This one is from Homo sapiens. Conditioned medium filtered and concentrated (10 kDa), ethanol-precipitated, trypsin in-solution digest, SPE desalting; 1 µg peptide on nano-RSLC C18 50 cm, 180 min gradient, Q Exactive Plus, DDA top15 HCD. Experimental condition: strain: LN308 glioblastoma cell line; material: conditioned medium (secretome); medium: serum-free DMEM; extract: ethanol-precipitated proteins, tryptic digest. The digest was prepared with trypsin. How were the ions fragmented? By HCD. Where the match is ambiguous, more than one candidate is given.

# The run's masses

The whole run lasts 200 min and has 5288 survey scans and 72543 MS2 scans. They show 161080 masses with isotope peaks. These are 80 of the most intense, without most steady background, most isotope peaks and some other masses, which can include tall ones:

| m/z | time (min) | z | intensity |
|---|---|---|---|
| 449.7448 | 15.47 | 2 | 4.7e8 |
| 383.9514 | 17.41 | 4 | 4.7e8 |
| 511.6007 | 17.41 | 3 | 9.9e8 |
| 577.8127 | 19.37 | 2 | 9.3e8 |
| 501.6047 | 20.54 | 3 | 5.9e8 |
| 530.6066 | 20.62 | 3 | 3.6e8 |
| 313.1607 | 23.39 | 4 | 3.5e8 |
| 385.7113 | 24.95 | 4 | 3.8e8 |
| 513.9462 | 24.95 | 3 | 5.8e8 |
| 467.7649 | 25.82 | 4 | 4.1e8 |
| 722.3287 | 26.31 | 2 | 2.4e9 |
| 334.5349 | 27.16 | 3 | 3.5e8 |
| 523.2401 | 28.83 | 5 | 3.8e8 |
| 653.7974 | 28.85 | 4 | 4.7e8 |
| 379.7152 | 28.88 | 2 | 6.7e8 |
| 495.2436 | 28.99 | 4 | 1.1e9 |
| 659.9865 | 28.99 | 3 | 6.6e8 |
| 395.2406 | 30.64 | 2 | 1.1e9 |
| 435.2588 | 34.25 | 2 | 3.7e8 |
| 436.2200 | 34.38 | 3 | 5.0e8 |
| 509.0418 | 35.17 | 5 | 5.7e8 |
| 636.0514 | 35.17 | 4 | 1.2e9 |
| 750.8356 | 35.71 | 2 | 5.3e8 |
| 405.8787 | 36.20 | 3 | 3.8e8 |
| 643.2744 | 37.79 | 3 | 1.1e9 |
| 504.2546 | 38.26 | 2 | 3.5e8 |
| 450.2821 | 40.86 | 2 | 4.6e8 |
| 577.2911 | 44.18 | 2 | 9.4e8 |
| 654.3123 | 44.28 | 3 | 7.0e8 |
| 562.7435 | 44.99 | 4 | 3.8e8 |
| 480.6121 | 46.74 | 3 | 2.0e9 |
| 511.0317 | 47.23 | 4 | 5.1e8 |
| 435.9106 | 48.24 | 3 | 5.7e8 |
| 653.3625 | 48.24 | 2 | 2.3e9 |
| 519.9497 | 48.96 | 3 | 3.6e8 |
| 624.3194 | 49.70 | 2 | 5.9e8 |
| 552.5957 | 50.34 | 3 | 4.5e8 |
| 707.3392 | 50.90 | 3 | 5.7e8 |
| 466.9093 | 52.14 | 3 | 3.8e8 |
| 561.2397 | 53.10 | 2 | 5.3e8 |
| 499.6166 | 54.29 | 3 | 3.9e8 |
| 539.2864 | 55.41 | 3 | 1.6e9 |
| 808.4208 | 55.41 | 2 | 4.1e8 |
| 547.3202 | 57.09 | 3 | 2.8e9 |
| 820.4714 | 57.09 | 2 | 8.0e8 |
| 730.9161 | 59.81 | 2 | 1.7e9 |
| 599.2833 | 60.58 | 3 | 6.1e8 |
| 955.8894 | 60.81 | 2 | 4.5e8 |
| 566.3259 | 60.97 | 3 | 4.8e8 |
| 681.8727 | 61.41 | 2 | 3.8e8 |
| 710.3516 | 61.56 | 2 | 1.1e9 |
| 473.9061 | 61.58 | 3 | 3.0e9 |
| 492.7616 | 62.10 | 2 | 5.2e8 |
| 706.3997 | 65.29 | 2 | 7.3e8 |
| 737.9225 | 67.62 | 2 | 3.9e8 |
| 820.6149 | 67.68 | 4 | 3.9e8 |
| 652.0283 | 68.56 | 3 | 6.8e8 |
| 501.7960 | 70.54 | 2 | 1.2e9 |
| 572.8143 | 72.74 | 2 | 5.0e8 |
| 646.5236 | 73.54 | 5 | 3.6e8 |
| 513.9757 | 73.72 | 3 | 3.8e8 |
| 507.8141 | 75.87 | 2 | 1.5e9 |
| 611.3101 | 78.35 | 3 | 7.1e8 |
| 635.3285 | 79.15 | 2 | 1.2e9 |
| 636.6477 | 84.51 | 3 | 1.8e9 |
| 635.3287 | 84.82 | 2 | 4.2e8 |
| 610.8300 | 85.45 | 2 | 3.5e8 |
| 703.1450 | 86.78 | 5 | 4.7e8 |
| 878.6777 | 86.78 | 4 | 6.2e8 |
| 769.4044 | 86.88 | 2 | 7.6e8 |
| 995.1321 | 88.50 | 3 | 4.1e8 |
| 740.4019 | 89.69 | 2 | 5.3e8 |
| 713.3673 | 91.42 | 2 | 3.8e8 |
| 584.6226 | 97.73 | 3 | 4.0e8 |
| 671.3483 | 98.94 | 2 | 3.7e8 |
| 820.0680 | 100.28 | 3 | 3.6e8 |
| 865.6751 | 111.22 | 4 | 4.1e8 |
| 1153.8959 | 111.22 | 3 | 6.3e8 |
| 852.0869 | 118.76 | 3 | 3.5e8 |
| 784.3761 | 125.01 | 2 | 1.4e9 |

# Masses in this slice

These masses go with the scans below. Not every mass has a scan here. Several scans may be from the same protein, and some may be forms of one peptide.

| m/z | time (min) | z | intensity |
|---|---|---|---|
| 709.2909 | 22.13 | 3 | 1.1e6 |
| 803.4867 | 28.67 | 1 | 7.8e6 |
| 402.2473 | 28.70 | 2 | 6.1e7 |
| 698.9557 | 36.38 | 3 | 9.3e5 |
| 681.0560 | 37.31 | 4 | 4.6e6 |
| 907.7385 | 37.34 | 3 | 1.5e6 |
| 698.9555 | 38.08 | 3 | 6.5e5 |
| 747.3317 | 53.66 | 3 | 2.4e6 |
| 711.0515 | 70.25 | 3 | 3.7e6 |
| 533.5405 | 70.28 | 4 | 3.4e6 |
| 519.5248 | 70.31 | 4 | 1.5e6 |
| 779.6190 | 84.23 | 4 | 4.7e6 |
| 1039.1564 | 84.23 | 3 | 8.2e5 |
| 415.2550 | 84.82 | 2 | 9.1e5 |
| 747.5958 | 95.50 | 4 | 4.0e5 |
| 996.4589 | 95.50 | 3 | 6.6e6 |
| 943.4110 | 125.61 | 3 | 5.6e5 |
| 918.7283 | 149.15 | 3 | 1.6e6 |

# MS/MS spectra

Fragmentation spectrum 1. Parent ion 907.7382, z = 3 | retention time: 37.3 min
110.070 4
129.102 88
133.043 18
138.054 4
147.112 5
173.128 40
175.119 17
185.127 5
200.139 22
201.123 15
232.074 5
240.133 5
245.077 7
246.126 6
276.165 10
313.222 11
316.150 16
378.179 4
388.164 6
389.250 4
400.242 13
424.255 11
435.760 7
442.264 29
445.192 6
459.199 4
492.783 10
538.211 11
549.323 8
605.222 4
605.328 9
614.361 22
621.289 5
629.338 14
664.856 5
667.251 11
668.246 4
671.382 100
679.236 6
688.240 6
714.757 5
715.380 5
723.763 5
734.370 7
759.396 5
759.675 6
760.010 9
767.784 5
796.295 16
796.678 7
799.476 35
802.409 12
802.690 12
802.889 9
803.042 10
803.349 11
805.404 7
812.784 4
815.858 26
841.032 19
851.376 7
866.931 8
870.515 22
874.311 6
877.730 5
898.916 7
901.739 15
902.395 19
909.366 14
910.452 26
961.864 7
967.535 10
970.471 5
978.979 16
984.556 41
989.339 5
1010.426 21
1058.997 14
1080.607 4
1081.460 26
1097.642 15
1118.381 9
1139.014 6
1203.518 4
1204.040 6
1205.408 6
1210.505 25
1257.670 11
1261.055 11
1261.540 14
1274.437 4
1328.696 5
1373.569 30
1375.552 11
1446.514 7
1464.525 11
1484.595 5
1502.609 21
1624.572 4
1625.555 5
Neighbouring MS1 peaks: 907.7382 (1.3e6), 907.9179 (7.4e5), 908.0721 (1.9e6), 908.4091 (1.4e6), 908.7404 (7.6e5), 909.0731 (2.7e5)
Matches: {"SLDEC(cam)C(cam)HSESSTAC(cam)LNAKGPQLTR": "secure, 99%"}
Marked peaks:
ion	m/z
imm. H	110.070
imm. C(cam)	133.043
a2	173.128
y1	175.119
internal AK	200.139
b2	201.123
internal AC(cam)	232.074
internal DE	245.077
y2	276.165
b3	316.150
internal C(cam)LN	388.164
y3	389.250
y7(2+)	400.242
y8(2+)	435.760
b4	445.192
internal AC(cam)LN	459.199
y9(2+)	492.783
y10(2+)	549.323
b5	605.222
y5	614.361
y11(2+)	629.338
y12(2+)	664.856
y6	671.382
b12-H2O(2+)	688.240
y13(2+)	715.380
b13-H2O(2+)	723.763
y7	799.476
y15(2+)	802.409
y21(3+)	802.690
b14(2+)	812.784
y22(3+)	841.032
y16(2+)	866.931
y8	870.515
precursor-H2O(3+)	901.739
y17(2+)	910.452
b17(2+)	961.864
y9-NH3	967.535
y18-NH3(2+)	970.471
y18(2+)	978.979
y9	984.556
b8	989.339
y19(2+)	1058.997
y10-NH3	1080.607
y10	1097.642
b9	1118.381
y20(2+)	1139.014
y21(2+)	1203.518
b10	1205.408
y11	1257.670
y22(2+)	1261.055
b11-H2O	1274.437
y12	1328.696
b13-H2O	1446.514
b13	1464.525
b14	1624.572
Likely co-fragmented peptide: LAKEYEATLEEC(cam)C(cam)AK, 2+, precursor 907.92. Ions: y1 147.112, b2 185.127, b3 313.222, y3 378.179, b4 442.264, y4 538.211, b5 605.328, y5 667.251, b6 734.370, y6 796.295, b7 805.404, y8 1010.426, y9 1081.460, y10 1210.505, y11 1373.569, y12 1502.609

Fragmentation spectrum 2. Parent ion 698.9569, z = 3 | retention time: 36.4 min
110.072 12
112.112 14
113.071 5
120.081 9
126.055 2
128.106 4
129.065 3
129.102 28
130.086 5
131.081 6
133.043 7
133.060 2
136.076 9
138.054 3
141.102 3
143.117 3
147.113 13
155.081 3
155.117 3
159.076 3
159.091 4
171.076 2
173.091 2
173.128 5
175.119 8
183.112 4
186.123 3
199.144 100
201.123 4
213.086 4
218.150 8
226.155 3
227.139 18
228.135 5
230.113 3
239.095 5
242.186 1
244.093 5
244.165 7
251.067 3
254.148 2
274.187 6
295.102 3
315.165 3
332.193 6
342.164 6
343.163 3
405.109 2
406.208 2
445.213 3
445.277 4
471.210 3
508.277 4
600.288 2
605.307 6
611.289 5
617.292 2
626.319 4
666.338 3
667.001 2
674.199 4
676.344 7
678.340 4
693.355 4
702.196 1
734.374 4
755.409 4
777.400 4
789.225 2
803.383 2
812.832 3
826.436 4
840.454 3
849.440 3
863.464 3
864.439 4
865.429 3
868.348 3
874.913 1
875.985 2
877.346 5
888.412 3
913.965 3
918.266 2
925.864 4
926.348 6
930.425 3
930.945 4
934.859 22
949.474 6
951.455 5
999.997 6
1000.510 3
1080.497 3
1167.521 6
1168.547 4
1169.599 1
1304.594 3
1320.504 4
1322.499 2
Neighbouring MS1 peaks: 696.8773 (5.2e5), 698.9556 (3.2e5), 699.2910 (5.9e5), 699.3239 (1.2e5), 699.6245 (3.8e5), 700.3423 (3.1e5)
Matches: {"(+26)-SLDEC(cam)C(cam)HSESSTAC(cam)LNAK": "favoured, 80%"}
Marked peaks:
ion	m/z
imm. H	110.072
y1-H2O	129.102
y1-NH3	130.086
imm. C(cam)	133.043
y1	147.113
internal TA-H2O	155.081
internal TA	173.091
a2	199.144
y2-NH3	201.123
y2	218.150
b2	227.139
internal LN	228.135
y3-NH3	315.165
y3	332.193
b3	342.164
internal DEC(cam)	405.109
y4	445.277
b4	471.210
y5	605.307
y6	676.344
y7	777.400
y14(2+)	812.832
y8	864.439
y15-H2O(2+)	868.348
y15(2+)	877.346
y16-H2O(2+)	925.864
y16-NH3(2+)	926.348
y16(2+)	934.859
y9	951.455
y10	1080.497
y11	1167.521
y12	1304.594

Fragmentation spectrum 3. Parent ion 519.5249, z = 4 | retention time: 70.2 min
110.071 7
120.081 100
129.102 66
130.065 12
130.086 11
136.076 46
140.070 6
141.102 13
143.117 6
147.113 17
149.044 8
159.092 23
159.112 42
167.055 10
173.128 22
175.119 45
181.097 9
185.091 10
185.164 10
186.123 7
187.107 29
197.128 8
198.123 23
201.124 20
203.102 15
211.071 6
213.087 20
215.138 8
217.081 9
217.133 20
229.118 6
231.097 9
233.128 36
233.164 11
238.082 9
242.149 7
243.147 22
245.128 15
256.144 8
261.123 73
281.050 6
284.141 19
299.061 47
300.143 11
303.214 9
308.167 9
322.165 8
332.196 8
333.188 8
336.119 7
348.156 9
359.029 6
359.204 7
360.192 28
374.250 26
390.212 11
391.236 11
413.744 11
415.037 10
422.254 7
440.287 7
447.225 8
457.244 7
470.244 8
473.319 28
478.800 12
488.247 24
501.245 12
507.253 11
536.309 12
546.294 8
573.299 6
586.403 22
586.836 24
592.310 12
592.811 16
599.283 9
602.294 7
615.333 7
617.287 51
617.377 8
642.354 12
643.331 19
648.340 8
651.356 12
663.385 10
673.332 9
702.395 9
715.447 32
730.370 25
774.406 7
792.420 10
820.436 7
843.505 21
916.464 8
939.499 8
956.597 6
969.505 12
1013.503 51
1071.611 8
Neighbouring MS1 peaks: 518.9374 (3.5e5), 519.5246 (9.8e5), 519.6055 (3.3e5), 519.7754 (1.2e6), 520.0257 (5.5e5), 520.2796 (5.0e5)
Matches: {"(cam)-GKFPDATETDLQELVAKR": "favoured, 65%", "GK(cam)FPDATETDLQELVAKR": "outside chance, 5%"}
These differ only in where the modification sits.
Marked peaks under the best match:
ion	m/z
imm. F	120.081
y1	175.119
b2	243.147
y2	303.214
y3	374.250
b3	390.212
y7-NH3(2+)	413.744
y7(2+)	422.254
b4-NH3	470.244
y4	473.319
y8(2+)	478.800
internal KFPD	488.247
y9(2+)	536.309
y5	586.403
y10(2+)	586.836
b5	602.294
y11-H2O(2+)	642.354
y11(2+)	651.356
b6	673.332
y6	715.447
y7	843.505
y8	956.597
y9	1071.611

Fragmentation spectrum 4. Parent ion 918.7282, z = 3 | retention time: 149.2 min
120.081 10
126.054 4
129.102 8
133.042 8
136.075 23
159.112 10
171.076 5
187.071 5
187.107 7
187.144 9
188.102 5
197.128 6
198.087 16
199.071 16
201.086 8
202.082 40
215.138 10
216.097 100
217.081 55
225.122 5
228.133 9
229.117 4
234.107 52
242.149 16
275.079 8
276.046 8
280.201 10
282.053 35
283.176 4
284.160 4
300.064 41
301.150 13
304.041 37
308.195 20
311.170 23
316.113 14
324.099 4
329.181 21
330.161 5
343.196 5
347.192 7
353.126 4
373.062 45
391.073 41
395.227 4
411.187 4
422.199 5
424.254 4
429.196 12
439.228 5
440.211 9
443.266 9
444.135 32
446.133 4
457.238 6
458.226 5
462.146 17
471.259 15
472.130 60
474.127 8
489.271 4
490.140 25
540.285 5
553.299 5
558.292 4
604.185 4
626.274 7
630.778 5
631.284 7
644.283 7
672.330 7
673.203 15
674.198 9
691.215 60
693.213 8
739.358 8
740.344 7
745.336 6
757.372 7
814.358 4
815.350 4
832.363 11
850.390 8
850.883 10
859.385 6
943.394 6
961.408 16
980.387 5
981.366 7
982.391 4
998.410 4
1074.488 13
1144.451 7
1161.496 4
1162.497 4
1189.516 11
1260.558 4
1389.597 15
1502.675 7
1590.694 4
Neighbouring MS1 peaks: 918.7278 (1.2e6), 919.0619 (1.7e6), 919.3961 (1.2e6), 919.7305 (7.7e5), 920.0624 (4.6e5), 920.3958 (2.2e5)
Matches: {"C(pyrocam)C(cam)SVNSPPLYC(cam)NSEIDAEINTLQS": "uncertain, 40%"}
Marked peaks:
ion	m/z
imm. C(cam)	133.042
imm. Y	136.075
internal SV-CO	159.112
internal DA	187.071
internal SV	187.107
internal TL-CO	187.144
internal TL-H2O	197.128
internal AE	201.086
internal NS	202.082
internal TL	215.138
y2-H2O	216.097
y2-NH3	217.081
internal IN	228.133
internal ID	229.117
y2	234.107
internal LQ	242.149
internal C(cam)N	275.079
a2	276.046
internal SVN	301.150
b2	304.041
internal PPL	308.195
internal DAE	316.113
internal YC(cam)	324.099
y3-H2O	329.181
y3-NH3	330.161
internal TLQ	343.196
y3	347.192
b3-H2O	373.062
b3	391.073
internal SPPL	395.227
internal EIDA	429.196
internal NTLQ	457.238
internal EINT	458.226
a4	462.146
internal PPLY	471.259
b4-H2O	472.130
b4	490.140
b5	604.185
internal PPLYC(cam)	631.284
b6-H2O	673.203
b6	691.215
internal PPLYC(cam)N	745.336
b9-H2O	980.387
b9	998.410

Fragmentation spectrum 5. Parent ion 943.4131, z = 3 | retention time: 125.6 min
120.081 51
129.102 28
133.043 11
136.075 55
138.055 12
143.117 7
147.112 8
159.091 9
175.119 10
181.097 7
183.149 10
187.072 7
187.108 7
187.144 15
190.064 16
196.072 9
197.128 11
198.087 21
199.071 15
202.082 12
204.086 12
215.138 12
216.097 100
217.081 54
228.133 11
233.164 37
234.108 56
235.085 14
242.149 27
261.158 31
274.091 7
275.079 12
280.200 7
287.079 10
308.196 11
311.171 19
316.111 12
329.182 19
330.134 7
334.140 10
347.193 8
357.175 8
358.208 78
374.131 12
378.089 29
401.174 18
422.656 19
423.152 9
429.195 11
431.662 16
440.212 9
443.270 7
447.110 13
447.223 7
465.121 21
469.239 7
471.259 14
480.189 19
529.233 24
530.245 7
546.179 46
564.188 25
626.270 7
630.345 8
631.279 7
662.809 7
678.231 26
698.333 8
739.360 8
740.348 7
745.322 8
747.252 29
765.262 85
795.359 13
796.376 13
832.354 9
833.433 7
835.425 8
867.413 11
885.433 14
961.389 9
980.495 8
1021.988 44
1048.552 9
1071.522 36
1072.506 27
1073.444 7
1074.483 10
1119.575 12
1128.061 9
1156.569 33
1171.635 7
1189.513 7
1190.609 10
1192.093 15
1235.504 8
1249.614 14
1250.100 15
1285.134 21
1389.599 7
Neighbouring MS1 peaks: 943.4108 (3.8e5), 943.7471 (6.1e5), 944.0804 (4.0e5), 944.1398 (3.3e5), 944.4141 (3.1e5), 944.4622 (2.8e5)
Matches: {"(cam)-C(cam)C(cam)SVNSPPLYC(cam)NSEIDAEINTLQS": "uncertain, 40%"}
Marked peaks:
ion	m/z
imm. C(cam)	133.043
imm. Y	136.075
a1	190.064
y2-H2O	216.097
y2-NH3	217.081
y2	234.108
internal PPL	308.196
internal DAE	316.111
y3-H2O	329.182
y3	347.193
internal EIN	357.175
b2	378.089
internal EIDA	429.195
b3-H2O	447.110
b3	465.121
internal PPLY	471.259
b4-H2O	546.179
b4	564.188
b5	678.231
b6-H2O	747.252
b6	765.262
b10	1235.504

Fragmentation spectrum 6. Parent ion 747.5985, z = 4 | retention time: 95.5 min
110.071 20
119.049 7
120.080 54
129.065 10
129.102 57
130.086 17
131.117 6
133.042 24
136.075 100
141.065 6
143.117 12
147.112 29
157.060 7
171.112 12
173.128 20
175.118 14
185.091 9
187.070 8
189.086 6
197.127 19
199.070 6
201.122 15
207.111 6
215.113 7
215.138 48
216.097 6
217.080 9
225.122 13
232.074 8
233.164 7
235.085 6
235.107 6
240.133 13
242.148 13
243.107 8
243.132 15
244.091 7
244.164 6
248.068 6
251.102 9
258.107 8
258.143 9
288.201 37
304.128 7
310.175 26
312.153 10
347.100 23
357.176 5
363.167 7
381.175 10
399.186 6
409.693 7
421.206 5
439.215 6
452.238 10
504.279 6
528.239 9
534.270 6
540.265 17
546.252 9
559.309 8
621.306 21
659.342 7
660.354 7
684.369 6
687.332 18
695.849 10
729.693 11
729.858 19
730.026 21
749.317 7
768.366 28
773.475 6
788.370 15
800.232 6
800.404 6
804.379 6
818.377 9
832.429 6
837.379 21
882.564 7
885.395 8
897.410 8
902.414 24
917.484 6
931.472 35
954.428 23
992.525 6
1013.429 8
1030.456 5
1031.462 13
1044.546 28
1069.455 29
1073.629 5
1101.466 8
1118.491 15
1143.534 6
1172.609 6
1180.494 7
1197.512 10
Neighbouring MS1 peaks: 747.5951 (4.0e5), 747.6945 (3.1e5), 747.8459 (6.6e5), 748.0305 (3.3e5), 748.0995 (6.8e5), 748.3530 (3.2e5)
Matches: {"ELSSFIQKGQELC(cam)ADYSENTFTEYK": "probable, 90%"}
Marked peaks:
ion	m/z
imm. F	120.080
y1-H2O	129.102
y1-NH3	130.086
imm. C(cam)	133.042
imm. Y	136.075
y1	147.112
a2	215.138
b2-H2O	225.122
b2	243.132
y2	310.175
b3-H2O	312.153
internal C(cam)AD	347.100
b4-H2O	399.186
y3-H2O	421.206
y3	439.215
y4	540.265
b5-H2O	546.252
b6-H2O	659.342
y5	687.332
y6	788.370
y7-NH3	885.395
y7	902.414
y8	1031.462
y9-NH3	1101.466
y9	1118.491

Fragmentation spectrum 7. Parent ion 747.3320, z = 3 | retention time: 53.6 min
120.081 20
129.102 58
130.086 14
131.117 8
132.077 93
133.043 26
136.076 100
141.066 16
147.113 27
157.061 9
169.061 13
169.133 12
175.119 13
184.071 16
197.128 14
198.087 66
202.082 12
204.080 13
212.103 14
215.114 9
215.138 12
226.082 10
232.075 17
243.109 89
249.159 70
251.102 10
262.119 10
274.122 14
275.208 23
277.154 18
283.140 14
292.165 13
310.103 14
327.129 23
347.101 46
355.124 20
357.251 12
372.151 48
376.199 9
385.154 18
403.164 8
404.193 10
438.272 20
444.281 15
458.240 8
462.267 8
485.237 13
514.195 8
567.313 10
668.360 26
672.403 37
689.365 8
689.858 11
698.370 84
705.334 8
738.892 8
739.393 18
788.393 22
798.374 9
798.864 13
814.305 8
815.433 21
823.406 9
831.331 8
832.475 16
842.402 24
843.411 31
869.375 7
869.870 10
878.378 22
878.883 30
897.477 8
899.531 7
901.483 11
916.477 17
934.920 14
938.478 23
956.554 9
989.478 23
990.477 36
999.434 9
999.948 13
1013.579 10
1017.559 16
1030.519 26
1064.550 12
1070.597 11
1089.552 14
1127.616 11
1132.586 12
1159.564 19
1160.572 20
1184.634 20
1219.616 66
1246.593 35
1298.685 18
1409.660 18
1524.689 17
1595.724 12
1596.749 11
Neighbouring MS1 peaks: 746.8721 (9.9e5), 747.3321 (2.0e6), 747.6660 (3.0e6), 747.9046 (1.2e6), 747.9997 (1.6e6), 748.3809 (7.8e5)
Matches: {"(cam)-GQELC(cam)ADYSENTFTEYKK": "favoured, 65%"}
Marked peaks:
ion	m/z
imm. F	120.081
y1-H2O	129.102
y1-NH3	130.086
imm. C(cam)	133.043
imm. Y	136.076
y1	147.113
a2	215.114
b2-NH3	226.082
b2	243.109
y2	275.208
internal C(cam)AD	347.101
b3-NH3	355.124
b3	372.151
internal ELC(cam)-H2O	385.154
internal ELC(cam)	403.164
y3	438.272
b4	485.237
y4	567.313
y5	668.360
y11(2+)	705.334
b7-NH3	814.305
y6	815.433
b7	831.331
y14-H2O(2+)	869.375
y14-NH3(2+)	869.870
y14(2+)	878.378
y14(2+) M+1	878.883
y7	916.477
y15(2+)	934.920
y16(2+)	999.434
y8	1030.519
y9	1159.564
y9 M+1	1160.572
y10	1246.593
y11	1409.660
y12	1524.689
y13	1595.724

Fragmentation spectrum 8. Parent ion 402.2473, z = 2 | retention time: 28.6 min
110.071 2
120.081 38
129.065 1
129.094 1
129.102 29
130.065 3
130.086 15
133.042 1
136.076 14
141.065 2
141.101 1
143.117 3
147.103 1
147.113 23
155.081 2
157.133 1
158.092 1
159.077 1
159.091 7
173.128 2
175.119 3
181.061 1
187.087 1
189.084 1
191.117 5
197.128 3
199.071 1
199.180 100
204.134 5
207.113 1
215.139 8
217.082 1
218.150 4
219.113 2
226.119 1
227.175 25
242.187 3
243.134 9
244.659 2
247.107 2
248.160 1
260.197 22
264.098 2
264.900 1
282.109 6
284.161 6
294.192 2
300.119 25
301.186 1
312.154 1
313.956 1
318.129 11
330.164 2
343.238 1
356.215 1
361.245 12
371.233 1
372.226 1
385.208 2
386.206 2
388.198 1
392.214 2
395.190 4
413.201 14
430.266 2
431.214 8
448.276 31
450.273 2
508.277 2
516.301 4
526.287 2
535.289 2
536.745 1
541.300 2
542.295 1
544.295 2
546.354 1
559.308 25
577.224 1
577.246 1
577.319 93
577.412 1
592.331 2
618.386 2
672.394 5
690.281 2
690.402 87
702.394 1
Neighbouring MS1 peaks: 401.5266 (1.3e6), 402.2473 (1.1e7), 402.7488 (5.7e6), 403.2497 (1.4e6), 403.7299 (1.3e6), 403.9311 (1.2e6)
Matches: {"ILESTLK": "secure, 98%"}
Marked peaks:
ion	m/z
y1-H2O	129.102
y1-NH3	130.086
y1	147.113
internal TL-H2O	197.128
internal ES-H2O	199.071
a2	199.180
internal TL	215.139
internal ES	217.082
b2	227.175
y2-H2O	242.187
internal LE	243.134
y2	260.197
internal EST-H2O	300.119
internal LES-H2O	312.154
internal EST	318.129
internal LES	330.164
b3	356.215
y3	361.245
y4-H2O	430.266
internal LEST	431.214
y4	448.276
a5	516.301
b5-H2O	526.287
b5	544.295
y5-H2O	559.308
y5	577.319
y6-H2O	672.394
y6	690.402

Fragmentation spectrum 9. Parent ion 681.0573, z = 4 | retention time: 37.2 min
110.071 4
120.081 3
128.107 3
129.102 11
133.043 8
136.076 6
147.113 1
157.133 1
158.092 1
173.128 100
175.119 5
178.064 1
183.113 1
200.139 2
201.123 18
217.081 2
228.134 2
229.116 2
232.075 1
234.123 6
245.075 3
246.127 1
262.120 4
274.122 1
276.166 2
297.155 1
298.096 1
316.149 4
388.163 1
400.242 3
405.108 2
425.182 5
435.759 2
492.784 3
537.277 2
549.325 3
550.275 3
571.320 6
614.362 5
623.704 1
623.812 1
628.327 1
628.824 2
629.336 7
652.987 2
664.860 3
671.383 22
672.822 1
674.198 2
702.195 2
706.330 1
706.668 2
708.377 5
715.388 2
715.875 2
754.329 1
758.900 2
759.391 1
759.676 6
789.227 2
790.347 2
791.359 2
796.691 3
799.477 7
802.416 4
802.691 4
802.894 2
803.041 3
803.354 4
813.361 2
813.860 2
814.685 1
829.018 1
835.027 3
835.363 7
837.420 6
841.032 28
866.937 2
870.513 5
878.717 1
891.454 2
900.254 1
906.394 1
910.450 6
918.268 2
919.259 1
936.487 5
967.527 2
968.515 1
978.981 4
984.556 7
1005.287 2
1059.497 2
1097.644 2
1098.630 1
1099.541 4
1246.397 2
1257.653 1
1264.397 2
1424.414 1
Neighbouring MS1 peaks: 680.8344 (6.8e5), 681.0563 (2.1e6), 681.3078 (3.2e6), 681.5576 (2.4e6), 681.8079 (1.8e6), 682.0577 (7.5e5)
Same neutral mass as scan 1, in a different charge state and at about the same time. Recurring here: that scan's y12(2+), y13(2+), y15(2+), y16(2+), y17(2+), y18(2+), y21(3+) and y22(3+).
Matches: {"SLDEC(cam)C(cam)HSESSTAC(cam)LNAKGPQLTR": "secure, 99%"}
Marked peaks:
ion	m/z
imm. H	110.071
imm. C(cam)	133.043
y1-NH3	158.092
a2	173.128
y1	175.119
b2-H2O	183.113
internal AK	200.139
b2	201.123
internal SE	217.081
internal LN	228.134
internal LD	229.116
internal AC(cam)	232.075
internal DE	245.075
internal C(cam)L-CO	246.127
internal C(cam)L	274.122
y2	276.166
internal C(cam)H	298.096
b3	316.149
internal C(cam)LN	388.163
y7(2+)	400.242
internal DEC(cam)	405.108
y8(2+)	435.759
y9(2+)	492.784
y10(2+)	549.325
y5	614.362
y11(2+)	629.336
y18(3+)	652.987
y12(2+)	664.860
y6	671.383
y19(3+)	706.330
y19(3+) M+1	706.668
y13(2+)	715.388
y14(2+)	758.900
y20(3+)	759.676
y7	799.477
y15(2+)	802.416
y21(3+)	802.691
y22(3+)	841.032
y16(2+)	866.937
y8	870.513
y23(3+)	878.717
y17(2+)	910.450
y9-NH3	967.527
y18(2+)	978.981
y9	984.556
y10	1097.644

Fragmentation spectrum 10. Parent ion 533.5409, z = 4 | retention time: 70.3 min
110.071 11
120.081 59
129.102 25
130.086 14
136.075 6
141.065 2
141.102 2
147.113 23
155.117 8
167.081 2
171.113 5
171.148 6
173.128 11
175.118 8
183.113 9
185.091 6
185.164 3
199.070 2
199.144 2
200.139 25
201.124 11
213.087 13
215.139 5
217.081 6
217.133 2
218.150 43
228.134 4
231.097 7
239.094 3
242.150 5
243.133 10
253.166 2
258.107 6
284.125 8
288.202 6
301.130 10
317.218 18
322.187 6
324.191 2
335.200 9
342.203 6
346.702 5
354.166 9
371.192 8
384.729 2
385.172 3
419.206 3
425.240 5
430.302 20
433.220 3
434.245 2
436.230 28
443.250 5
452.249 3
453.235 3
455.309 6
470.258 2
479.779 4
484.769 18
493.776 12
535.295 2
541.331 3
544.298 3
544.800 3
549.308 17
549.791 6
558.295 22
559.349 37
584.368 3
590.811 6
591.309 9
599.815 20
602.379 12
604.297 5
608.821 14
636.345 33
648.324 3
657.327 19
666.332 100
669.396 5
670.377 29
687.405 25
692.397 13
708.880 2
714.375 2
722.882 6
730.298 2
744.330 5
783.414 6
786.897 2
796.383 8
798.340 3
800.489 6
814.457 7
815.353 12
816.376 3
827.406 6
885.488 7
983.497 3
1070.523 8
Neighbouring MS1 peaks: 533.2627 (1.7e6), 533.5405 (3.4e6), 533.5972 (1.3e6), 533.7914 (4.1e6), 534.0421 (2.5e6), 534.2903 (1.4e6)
Matches: {"LRGKFPDATETDLQELVAK": "secure, 99%"}
Marked peaks:
ion	m/z
imm. F	120.081
y1-H2O	129.102
y1-NH3	130.086
y1	147.113
internal VA	171.113
internal PD-CO	185.091
internal TD-H2O	199.070
y2-H2O	200.139
y2-NH3	201.124
internal PD	213.087
internal EL-CO	215.139
internal TD	217.081
y2	218.150
internal TE	231.097
internal LQ	242.150
internal EL	243.133
b2-NH3	253.166
internal QE	258.107
internal PDA	284.125
y3	317.218
internal ELV-H2O	324.191
y6-H2O(2+)	335.200
internal ELV	342.203
internal LQE	371.192
internal PDAT	385.172
y4	430.302
b8-H2O(2+)	434.245
b8(2+)	443.250
b4	455.309
internal QELV	470.258
b9-H2O(2+)	484.769
b9(2+)	493.776
y5-H2O	541.331
b10(2+)	558.295
y5	559.349
b5-H2O	584.368
b11-H2O(2+)	599.815
b5	602.379
b11(2+)	608.821
b12-H2O(2+)	657.327
b12(2+)	666.332
y6-H2O	669.396
y6-NH3	670.377
y6	687.405
b13(2+)	722.882
b14(2+)	786.897
y7	800.489
b7	814.457
b8	885.488
Likely co-fragmented peptide: NLYHSEAFSINFR, 3+, precursor 533.26. Ions: y1 175.118, b2 228.134, y2 322.187, y3 436.230, y5 636.345, b6 744.330, y6 783.414, y8 983.497, y9 1070.523

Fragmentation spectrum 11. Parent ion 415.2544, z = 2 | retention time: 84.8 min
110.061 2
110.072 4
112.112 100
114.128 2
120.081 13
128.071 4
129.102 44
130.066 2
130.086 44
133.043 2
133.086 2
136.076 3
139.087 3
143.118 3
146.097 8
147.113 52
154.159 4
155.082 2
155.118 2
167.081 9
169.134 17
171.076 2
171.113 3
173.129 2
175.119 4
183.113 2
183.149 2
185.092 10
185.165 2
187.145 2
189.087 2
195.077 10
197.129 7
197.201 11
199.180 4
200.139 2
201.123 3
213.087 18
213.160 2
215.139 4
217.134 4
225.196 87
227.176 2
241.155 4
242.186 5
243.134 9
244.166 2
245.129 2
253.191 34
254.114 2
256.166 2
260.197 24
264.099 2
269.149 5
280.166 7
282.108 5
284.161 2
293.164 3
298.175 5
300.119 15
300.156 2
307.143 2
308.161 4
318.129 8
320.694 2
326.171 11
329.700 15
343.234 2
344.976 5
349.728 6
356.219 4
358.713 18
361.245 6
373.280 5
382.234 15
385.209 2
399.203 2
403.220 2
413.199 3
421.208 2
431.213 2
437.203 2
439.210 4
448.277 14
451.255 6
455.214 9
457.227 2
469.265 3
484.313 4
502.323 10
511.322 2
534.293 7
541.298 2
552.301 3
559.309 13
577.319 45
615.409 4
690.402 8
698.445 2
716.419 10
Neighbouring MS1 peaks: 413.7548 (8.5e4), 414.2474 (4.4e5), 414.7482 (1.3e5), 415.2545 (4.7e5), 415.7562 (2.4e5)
Compared with scan 8, this peptide measures about 26.01 Da heavier. The peaks in common include scan 8's y1, y2, y3, y4, y5 and y6. Moved by the same mass: scan 8's b2 to 253.191, b3 to 382.234.
Matches: {"(+26)-ILESTLK": "probable, 85%"}
Marked peaks:
ion	m/z
a1	112.112
y1-H2O	129.102
y1-NH3	130.086
y1	147.113
internal ST-H2O	171.076
internal TL-CO	187.145
internal ST	189.087
internal TL-H2O	197.129
internal TL	215.139
a2	225.196
y2-H2O	242.186
internal LE	243.134
b2	253.191
y2	260.197
internal EST-H2O	300.119
internal EST	318.129
y3-H2O	343.234
y3	361.245
b3	382.234
internal LEST	431.213
y4	448.277
b4-H2O	451.255
b4	469.265
b5-H2O	552.301
y5-H2O	559.309
y5	577.319
y6	690.402

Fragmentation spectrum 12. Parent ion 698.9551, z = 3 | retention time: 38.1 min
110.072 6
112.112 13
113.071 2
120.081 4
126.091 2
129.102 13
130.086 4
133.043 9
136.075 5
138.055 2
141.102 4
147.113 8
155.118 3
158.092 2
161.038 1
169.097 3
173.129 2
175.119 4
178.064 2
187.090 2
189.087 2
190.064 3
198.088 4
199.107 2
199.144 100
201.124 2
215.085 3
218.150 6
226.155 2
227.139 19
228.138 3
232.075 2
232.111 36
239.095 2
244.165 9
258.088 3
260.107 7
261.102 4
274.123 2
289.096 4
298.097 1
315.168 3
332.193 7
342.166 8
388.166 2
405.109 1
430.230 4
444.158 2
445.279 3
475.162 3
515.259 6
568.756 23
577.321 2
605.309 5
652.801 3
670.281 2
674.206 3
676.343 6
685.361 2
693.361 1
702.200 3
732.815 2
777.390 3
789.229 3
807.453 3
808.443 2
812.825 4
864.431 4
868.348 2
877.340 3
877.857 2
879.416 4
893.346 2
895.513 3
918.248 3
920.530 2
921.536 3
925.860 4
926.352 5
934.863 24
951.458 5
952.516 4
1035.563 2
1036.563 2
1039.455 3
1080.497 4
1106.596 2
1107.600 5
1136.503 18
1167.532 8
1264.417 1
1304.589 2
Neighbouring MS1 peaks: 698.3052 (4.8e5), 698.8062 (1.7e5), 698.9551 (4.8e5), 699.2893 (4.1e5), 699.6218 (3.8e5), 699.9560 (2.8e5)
Matches: {"(+26)-SLDEC(cam)C(cam)HSESSTAC(cam)LNAK": "probable, 85%"}
Marked peaks:
ion	m/z
imm. H	110.072
y1-H2O	129.102
y1-NH3	130.086
imm. C(cam)	133.043
y1	147.113
internal ST	189.087
a2	199.144
y2-NH3	201.124
y2	218.150
b2	227.139
internal AC(cam)	232.075
internal C(cam)L	274.123
internal C(cam)H	298.097
y3-NH3	315.168
y3	332.193
b3	342.166
internal C(cam)LN	388.166
internal DEC(cam)	405.109
y4	445.279
y5	605.309
y12(2+)	652.801
y6	676.343
y13(2+)	732.815
y7	777.390
y14(2+)	812.825
y8	864.431
y15-H2O(2+)	868.348
y15(2+)	877.340
y16-H2O(2+)	925.860
y16-NH3(2+)	926.352
y16(2+)	934.863
y9	951.458
y10	1080.497
y11	1167.532
y12	1304.589

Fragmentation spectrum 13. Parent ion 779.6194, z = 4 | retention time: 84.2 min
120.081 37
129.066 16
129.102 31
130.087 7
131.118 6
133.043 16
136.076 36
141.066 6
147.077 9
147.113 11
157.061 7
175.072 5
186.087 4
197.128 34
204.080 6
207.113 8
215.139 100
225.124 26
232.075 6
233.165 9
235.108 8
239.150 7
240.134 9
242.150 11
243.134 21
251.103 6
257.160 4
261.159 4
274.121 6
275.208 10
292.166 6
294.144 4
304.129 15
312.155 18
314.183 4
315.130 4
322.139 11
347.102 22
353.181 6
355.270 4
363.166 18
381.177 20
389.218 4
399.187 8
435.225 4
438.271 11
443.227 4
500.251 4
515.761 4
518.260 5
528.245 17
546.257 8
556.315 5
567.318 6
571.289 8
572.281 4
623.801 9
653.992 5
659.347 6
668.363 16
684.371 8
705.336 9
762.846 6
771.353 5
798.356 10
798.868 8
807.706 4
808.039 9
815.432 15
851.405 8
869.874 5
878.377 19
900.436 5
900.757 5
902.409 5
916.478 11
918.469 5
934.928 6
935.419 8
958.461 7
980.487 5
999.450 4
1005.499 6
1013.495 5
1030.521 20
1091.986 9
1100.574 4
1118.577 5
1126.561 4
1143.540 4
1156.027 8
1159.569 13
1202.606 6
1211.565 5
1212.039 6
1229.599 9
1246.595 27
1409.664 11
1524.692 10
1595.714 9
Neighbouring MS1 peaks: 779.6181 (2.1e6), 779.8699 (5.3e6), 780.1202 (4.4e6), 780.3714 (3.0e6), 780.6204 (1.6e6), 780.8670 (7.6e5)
Against scan 6, the neutral mass is about 128.08 Da heavier. Shared peaks include that scan's b2 and y1. Moved by the same mass: that scan's y4 to 668.363 (y5 here), y5 to 815.432 (y6 here), y8 to 1159.569 (y9 here), y9 to 1246.595 (y10 here).
Matches: {"ELSSFIQKGQELC(cam)ADYSENTFTEYKK": "secure, 99%"}
Marked peaks:
ion	m/z
imm. F	120.081
y1-H2O	129.102
y1-NH3	130.087
imm. C(cam)	133.043
imm. Y	136.076
internal SS-CO	147.077
y1	147.113
internal SS-H2O	157.061
internal SS	175.072
internal GQ	186.087
internal C(cam)A-CO	204.080
internal SF-CO	207.113
a2	215.139
b2-H2O	225.124
internal C(cam)A	232.075
internal FI-CO	233.165
internal SF	235.108
internal IQ	242.150
b2	243.134
internal YS	251.103
internal QK	257.160
internal FI	261.159
internal LC(cam)	274.121
y2	275.208
internal YK	292.166
internal SSF-H2O	304.129
b3-H2O	312.155
internal QKG	314.183
internal GQE	315.130
internal SSF	322.139
internal C(cam)AD	347.102
internal NTF	363.166
internal FIQ	389.218
b4-H2O	399.187
internal LSSF	435.225
y3	438.271
internal KGQE	443.227
y8(2+)	515.761
b5-H2O	546.257
y4	567.318
y9-H2O(2+)	571.289
y10(2+)	623.801
b6-H2O	659.347
y5	668.363
y11(2+)	705.336
y12(2+)	762.846
y13(2+)	798.356
y6	815.432
y21(3+)	851.405
y14-NH3(2+)	869.874
y14(2+)	878.377
y22(3+)	900.436
y7	916.478
y15(2+)	934.928
y24(3+)	958.461
y16(2+)	999.450
y8-NH3	1013.495
y8	1030.521
y18(2+)	1091.986
b10-H2O	1100.574
b10	1118.577
y19(2+)	1156.027
y9	1159.569
y20-NH3(2+)	1211.565
b11-H2O	1229.599
y10	1246.595
y11	1409.664
y12	1524.692
y13	1595.714

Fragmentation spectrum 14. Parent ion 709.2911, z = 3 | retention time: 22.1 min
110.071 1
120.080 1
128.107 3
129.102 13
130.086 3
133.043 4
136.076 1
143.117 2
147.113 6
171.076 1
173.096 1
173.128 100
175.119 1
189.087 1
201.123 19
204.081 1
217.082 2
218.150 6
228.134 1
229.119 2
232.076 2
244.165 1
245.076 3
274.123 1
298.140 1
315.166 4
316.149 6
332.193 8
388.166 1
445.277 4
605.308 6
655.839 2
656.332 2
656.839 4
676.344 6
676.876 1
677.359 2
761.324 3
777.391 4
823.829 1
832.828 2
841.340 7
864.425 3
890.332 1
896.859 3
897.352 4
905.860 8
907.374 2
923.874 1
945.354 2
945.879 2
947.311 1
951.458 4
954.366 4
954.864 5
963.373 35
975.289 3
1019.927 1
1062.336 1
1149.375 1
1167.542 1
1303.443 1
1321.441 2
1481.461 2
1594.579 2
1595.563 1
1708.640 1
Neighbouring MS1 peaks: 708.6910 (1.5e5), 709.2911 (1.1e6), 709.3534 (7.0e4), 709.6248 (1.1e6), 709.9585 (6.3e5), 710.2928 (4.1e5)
Relative to scan 12, the neutral mass is about 31.01 Da heavier. Shared peaks include scan 12's y2, y3, y4, y5, y6, y7, y8 and y9.
Matches: {"SLDEC(cam)C(cam)H(cam)SESSTAC(cam)LNAK": "favoured, 70%"}
Marked peaks:
ion	m/z
imm. H	110.071
y1-H2O	129.102
y1-NH3	130.086
imm. C(cam)	133.043
y1	147.113
internal ST-H2O	171.076
a2	173.128
internal ST	189.087
b2	201.123
internal AC(cam)-CO	204.081
internal SE	217.082
y2	218.150
internal LN	228.134
internal LD	229.119
internal AC(cam)	232.076
internal DE	245.076
internal C(cam)L	274.123
b3-H2O	298.140
y3-NH3	315.166
b3	316.149
y3	332.193
internal C(cam)LN	388.166
y4	445.277
y5	605.308
y6	676.344
y13(2+)	761.324
y7	777.391
y14-NH3(2+)	832.828
y14(2+)	841.340
y8	864.425
y15-H2O(2+)	896.859
y15-NH3(2+)	897.352
y15(2+)	905.860
y9	951.458
y16-H2O(2+)	954.366
b16(2+)	954.864
y16(2+)	963.373

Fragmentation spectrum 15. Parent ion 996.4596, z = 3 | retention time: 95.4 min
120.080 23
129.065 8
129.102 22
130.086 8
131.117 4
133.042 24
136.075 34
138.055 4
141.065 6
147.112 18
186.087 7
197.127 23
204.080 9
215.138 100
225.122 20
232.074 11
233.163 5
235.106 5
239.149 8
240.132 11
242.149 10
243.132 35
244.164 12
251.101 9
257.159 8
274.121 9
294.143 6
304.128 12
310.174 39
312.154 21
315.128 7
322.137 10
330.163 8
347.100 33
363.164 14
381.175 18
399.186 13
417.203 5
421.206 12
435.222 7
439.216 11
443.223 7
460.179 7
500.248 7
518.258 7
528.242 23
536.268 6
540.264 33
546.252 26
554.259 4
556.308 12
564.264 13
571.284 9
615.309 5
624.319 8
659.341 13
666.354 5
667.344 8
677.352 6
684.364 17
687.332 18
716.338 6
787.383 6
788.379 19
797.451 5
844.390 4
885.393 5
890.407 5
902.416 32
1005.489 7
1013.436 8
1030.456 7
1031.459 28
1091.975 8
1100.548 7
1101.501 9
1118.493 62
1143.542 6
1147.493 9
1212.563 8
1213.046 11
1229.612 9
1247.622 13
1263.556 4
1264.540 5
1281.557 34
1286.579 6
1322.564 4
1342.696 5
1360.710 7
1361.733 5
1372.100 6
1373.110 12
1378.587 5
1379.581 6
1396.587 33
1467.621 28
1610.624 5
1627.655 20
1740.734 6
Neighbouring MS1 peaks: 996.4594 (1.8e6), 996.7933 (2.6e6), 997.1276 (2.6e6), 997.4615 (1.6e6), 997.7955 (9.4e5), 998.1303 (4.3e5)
The same neutral mass as scan 6, at another charge and at about the same time. Recurring here: scan 6's y2, y3, y4, y5, y6, y7, y8 and y9.
Matches: {"ELSSFIQKGQELC(cam)ADYSENTFTEYK": "secure, 99%"}
Marked peaks:
ion	m/z
imm. F	120.080
y1-H2O	129.102
y1-NH3	130.086
imm. C(cam)	133.042
imm. Y	136.075
y1	147.112
internal GQ	186.087
internal C(cam)A-CO	204.080
a2	215.138
b2-H2O	225.122
internal C(cam)A	232.074
internal SF	235.106
internal IQ	242.149
b2	243.132
internal YS	251.101
internal QK	257.159
internal LC(cam)	274.121
internal SSF-H2O	304.128
y2	310.174
b3-H2O	312.154
internal GQE	315.128
internal SSF	322.137
b3	330.163
internal C(cam)AD	347.100
internal NTF	363.164
b4-H2O	399.186
y3-H2O	421.206
internal LSSF	435.222
y3	439.216
internal KGQE	443.223
a5	536.268
y4	540.264
b5-H2O	546.252
b5	564.264
b11-H2O(2+)	615.309
b11(2+)	624.319
b6-H2O	659.341
b6	677.352
y5	687.332
y6	788.379
y7-NH3	885.393
y7	902.416
y8	1031.459
y18(2+)	1091.975
y9	1118.493
y19-NH3(2+)	1147.493
y20(2+)	1212.563
b11-H2O	1229.612
b11	1247.622
y10-H2O	1263.556
y10-NH3	1264.540
y10	1281.557
b12-H2O	1342.696
b12	1360.710
y23(2+)	1373.110
y11-H2O	1378.587
y11-H2O M+1	1379.581
y11	1396.587
y12	1467.621
y13-NH3	1610.624
y13	1627.655
y14	1740.734

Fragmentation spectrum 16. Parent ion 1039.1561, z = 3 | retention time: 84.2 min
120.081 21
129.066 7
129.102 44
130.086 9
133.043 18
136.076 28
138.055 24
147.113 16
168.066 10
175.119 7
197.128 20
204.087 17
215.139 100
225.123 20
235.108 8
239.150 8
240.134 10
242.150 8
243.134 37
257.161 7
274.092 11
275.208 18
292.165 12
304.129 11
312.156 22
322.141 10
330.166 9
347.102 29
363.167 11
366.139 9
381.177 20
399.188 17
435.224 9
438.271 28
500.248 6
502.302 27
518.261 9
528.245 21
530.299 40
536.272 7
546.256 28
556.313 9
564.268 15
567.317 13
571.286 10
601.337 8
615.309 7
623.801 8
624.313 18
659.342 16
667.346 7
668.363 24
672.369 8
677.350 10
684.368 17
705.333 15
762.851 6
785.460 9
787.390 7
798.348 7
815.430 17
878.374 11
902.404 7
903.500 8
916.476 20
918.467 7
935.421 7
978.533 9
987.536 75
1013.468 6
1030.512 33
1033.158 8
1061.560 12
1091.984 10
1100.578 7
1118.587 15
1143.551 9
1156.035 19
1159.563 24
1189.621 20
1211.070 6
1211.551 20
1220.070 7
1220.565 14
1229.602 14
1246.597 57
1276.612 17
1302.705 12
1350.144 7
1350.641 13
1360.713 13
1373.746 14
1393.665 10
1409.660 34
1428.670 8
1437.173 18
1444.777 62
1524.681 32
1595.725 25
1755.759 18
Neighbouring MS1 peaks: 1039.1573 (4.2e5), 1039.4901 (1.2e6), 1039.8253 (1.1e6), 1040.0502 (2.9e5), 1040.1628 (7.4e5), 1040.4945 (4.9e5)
The same neutral mass as scan 13, at another charge and at about the same time. The peaks in common include scan 13's y11, y11(2+), y12, y12(2+), y13, y14(2+), y18(2+) and y19(2+).
Matches: {"ELSSFIQKGQELC(cam)ADYSENTFTEYKK": "secure, 99%"}
Marked peaks:
ion	m/z
imm. F	120.081
y1-H2O	129.102
y1-NH3	130.086
imm. C(cam)	133.043
imm. Y	136.076
y1	147.113
a2	215.139
b2-H2O	225.123
internal SF	235.108
internal IQ	242.150
b2	243.134
internal QK	257.161
y2	275.208
internal YK	292.165
internal SSF-H2O	304.129
b3-H2O	312.156
internal SSF	322.141
b3	330.166
internal C(cam)AD	347.102
internal NTF	363.167
b4-H2O	399.188
internal LSSF	435.224
y3	438.271
a5	536.272
b5-H2O	546.256
b5	564.268
y4	567.317
y9-H2O(2+)	571.286
b11-H2O(2+)	615.309
y10(2+)	623.801
b11(2+)	624.313
b6-H2O	659.342
y5	668.363
b6	677.350
y11(2+)	705.333
y12(2+)	762.851
b7-H2O	787.390
y6	815.430
y14(2+)	878.374
y7	916.476
y8	1030.512
precursor-H2O(3+)	1033.158
y18(2+)	1091.984
b10-H2O	1100.578
b10	1118.587
y19(2+)	1156.035
y9	1159.563
y20-H2O(2+)	1211.070
y20-NH3(2+)	1211.551
y20(2+)	1220.070
y20(2+) M+1	1220.565
y10	1246.597
y21(2+)	1276.612
y22(2+)	1350.144
y22(2+) M+1	1350.641
b12	1360.713
y23(2+)	1393.665
y11	1409.660
y24-NH3(2+)	1428.670
y24(2+)	1437.173
y12	1524.681
y13	1595.725
y14	1755.759

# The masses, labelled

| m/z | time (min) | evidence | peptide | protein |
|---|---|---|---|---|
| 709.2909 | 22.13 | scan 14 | SLDEC(cam)C(cam)H(cam)SESSTAC(cam)LNAK (uncertain) | GC of Bos taurus, a contaminant, if the peptide is right |
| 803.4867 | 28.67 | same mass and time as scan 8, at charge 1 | ILESTLK | GC of Bos taurus, a contaminant |
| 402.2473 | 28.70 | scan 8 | ILESTLK | GC of Bos taurus, a contaminant |
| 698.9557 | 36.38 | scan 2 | (+26)-SLDEC(cam)C(cam)HSESSTAC(cam)LNAK (uncertain) | GC of Bos taurus, a contaminant, if the peptide is right |
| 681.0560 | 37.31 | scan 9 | SLDEC(cam)C(cam)HSESSTAC(cam)LNAKGPQLTR | GC of Bos taurus, a contaminant |
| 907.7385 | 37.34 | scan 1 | SLDEC(cam)C(cam)HSESSTAC(cam)LNAKGPQLTR | GC of Bos taurus, a contaminant |
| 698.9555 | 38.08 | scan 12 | (+26)-SLDEC(cam)C(cam)HSESSTAC(cam)LNAK | GC of Bos taurus, a contaminant |
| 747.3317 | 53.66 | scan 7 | (cam)-GQELC(cam)ADYSENTFTEYKK (uncertain) | GC of Bos taurus, a contaminant, if the peptide is right |
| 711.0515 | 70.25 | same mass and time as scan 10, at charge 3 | LRGKFPDATETDLQELVAK | GC of Bos taurus, a contaminant |
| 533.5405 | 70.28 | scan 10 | LRGKFPDATETDLQELVAK | GC of Bos taurus, a contaminant |
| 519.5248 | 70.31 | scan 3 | (cam)-GKFPDATETDLQELVAKR (uncertain) | GC of Bos taurus, a contaminant, if the peptide is right |
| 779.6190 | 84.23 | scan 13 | ELSSFIQKGQELC(cam)ADYSENTFTEYKK | GC of Bos taurus, a contaminant |
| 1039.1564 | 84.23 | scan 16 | ELSSFIQKGQELC(cam)ADYSENTFTEYKK | GC of Bos taurus, a contaminant |
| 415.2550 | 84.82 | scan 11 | (+26)-ILESTLK | GC of Bos taurus, a contaminant |
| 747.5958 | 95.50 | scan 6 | ELSSFIQKGQELC(cam)ADYSENTFTEYK | GC of Bos taurus, a contaminant |
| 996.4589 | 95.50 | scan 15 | ELSSFIQKGQELC(cam)ADYSENTFTEYK | GC of Bos taurus, a contaminant |
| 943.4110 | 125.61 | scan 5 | (cam)-C(cam)C(cam)SVNSPPLYC(cam)NSEIDAEINTLQS (only a guess) | GC of Bos taurus, a contaminant, if the peptide is right |
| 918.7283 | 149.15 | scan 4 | C(pyrocam)C(cam)SVNSPPLYC(cam)NSEIDAEINTLQS (only a guess) | GC of Bos taurus, a contaminant, if the peptide is right |

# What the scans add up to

- Scans 1, 6, 8, 9, 10, 11, 12, 13, 15 and 16: 6 peptides of Vitamin D-binding protein (GC, Q3MHN5, Bos taurus), a common contaminant. These scans cover residues 363-419 and 425-443 of its 474 residues. Scans 2, 3, 4, 5, 7 and 14 may belong here too.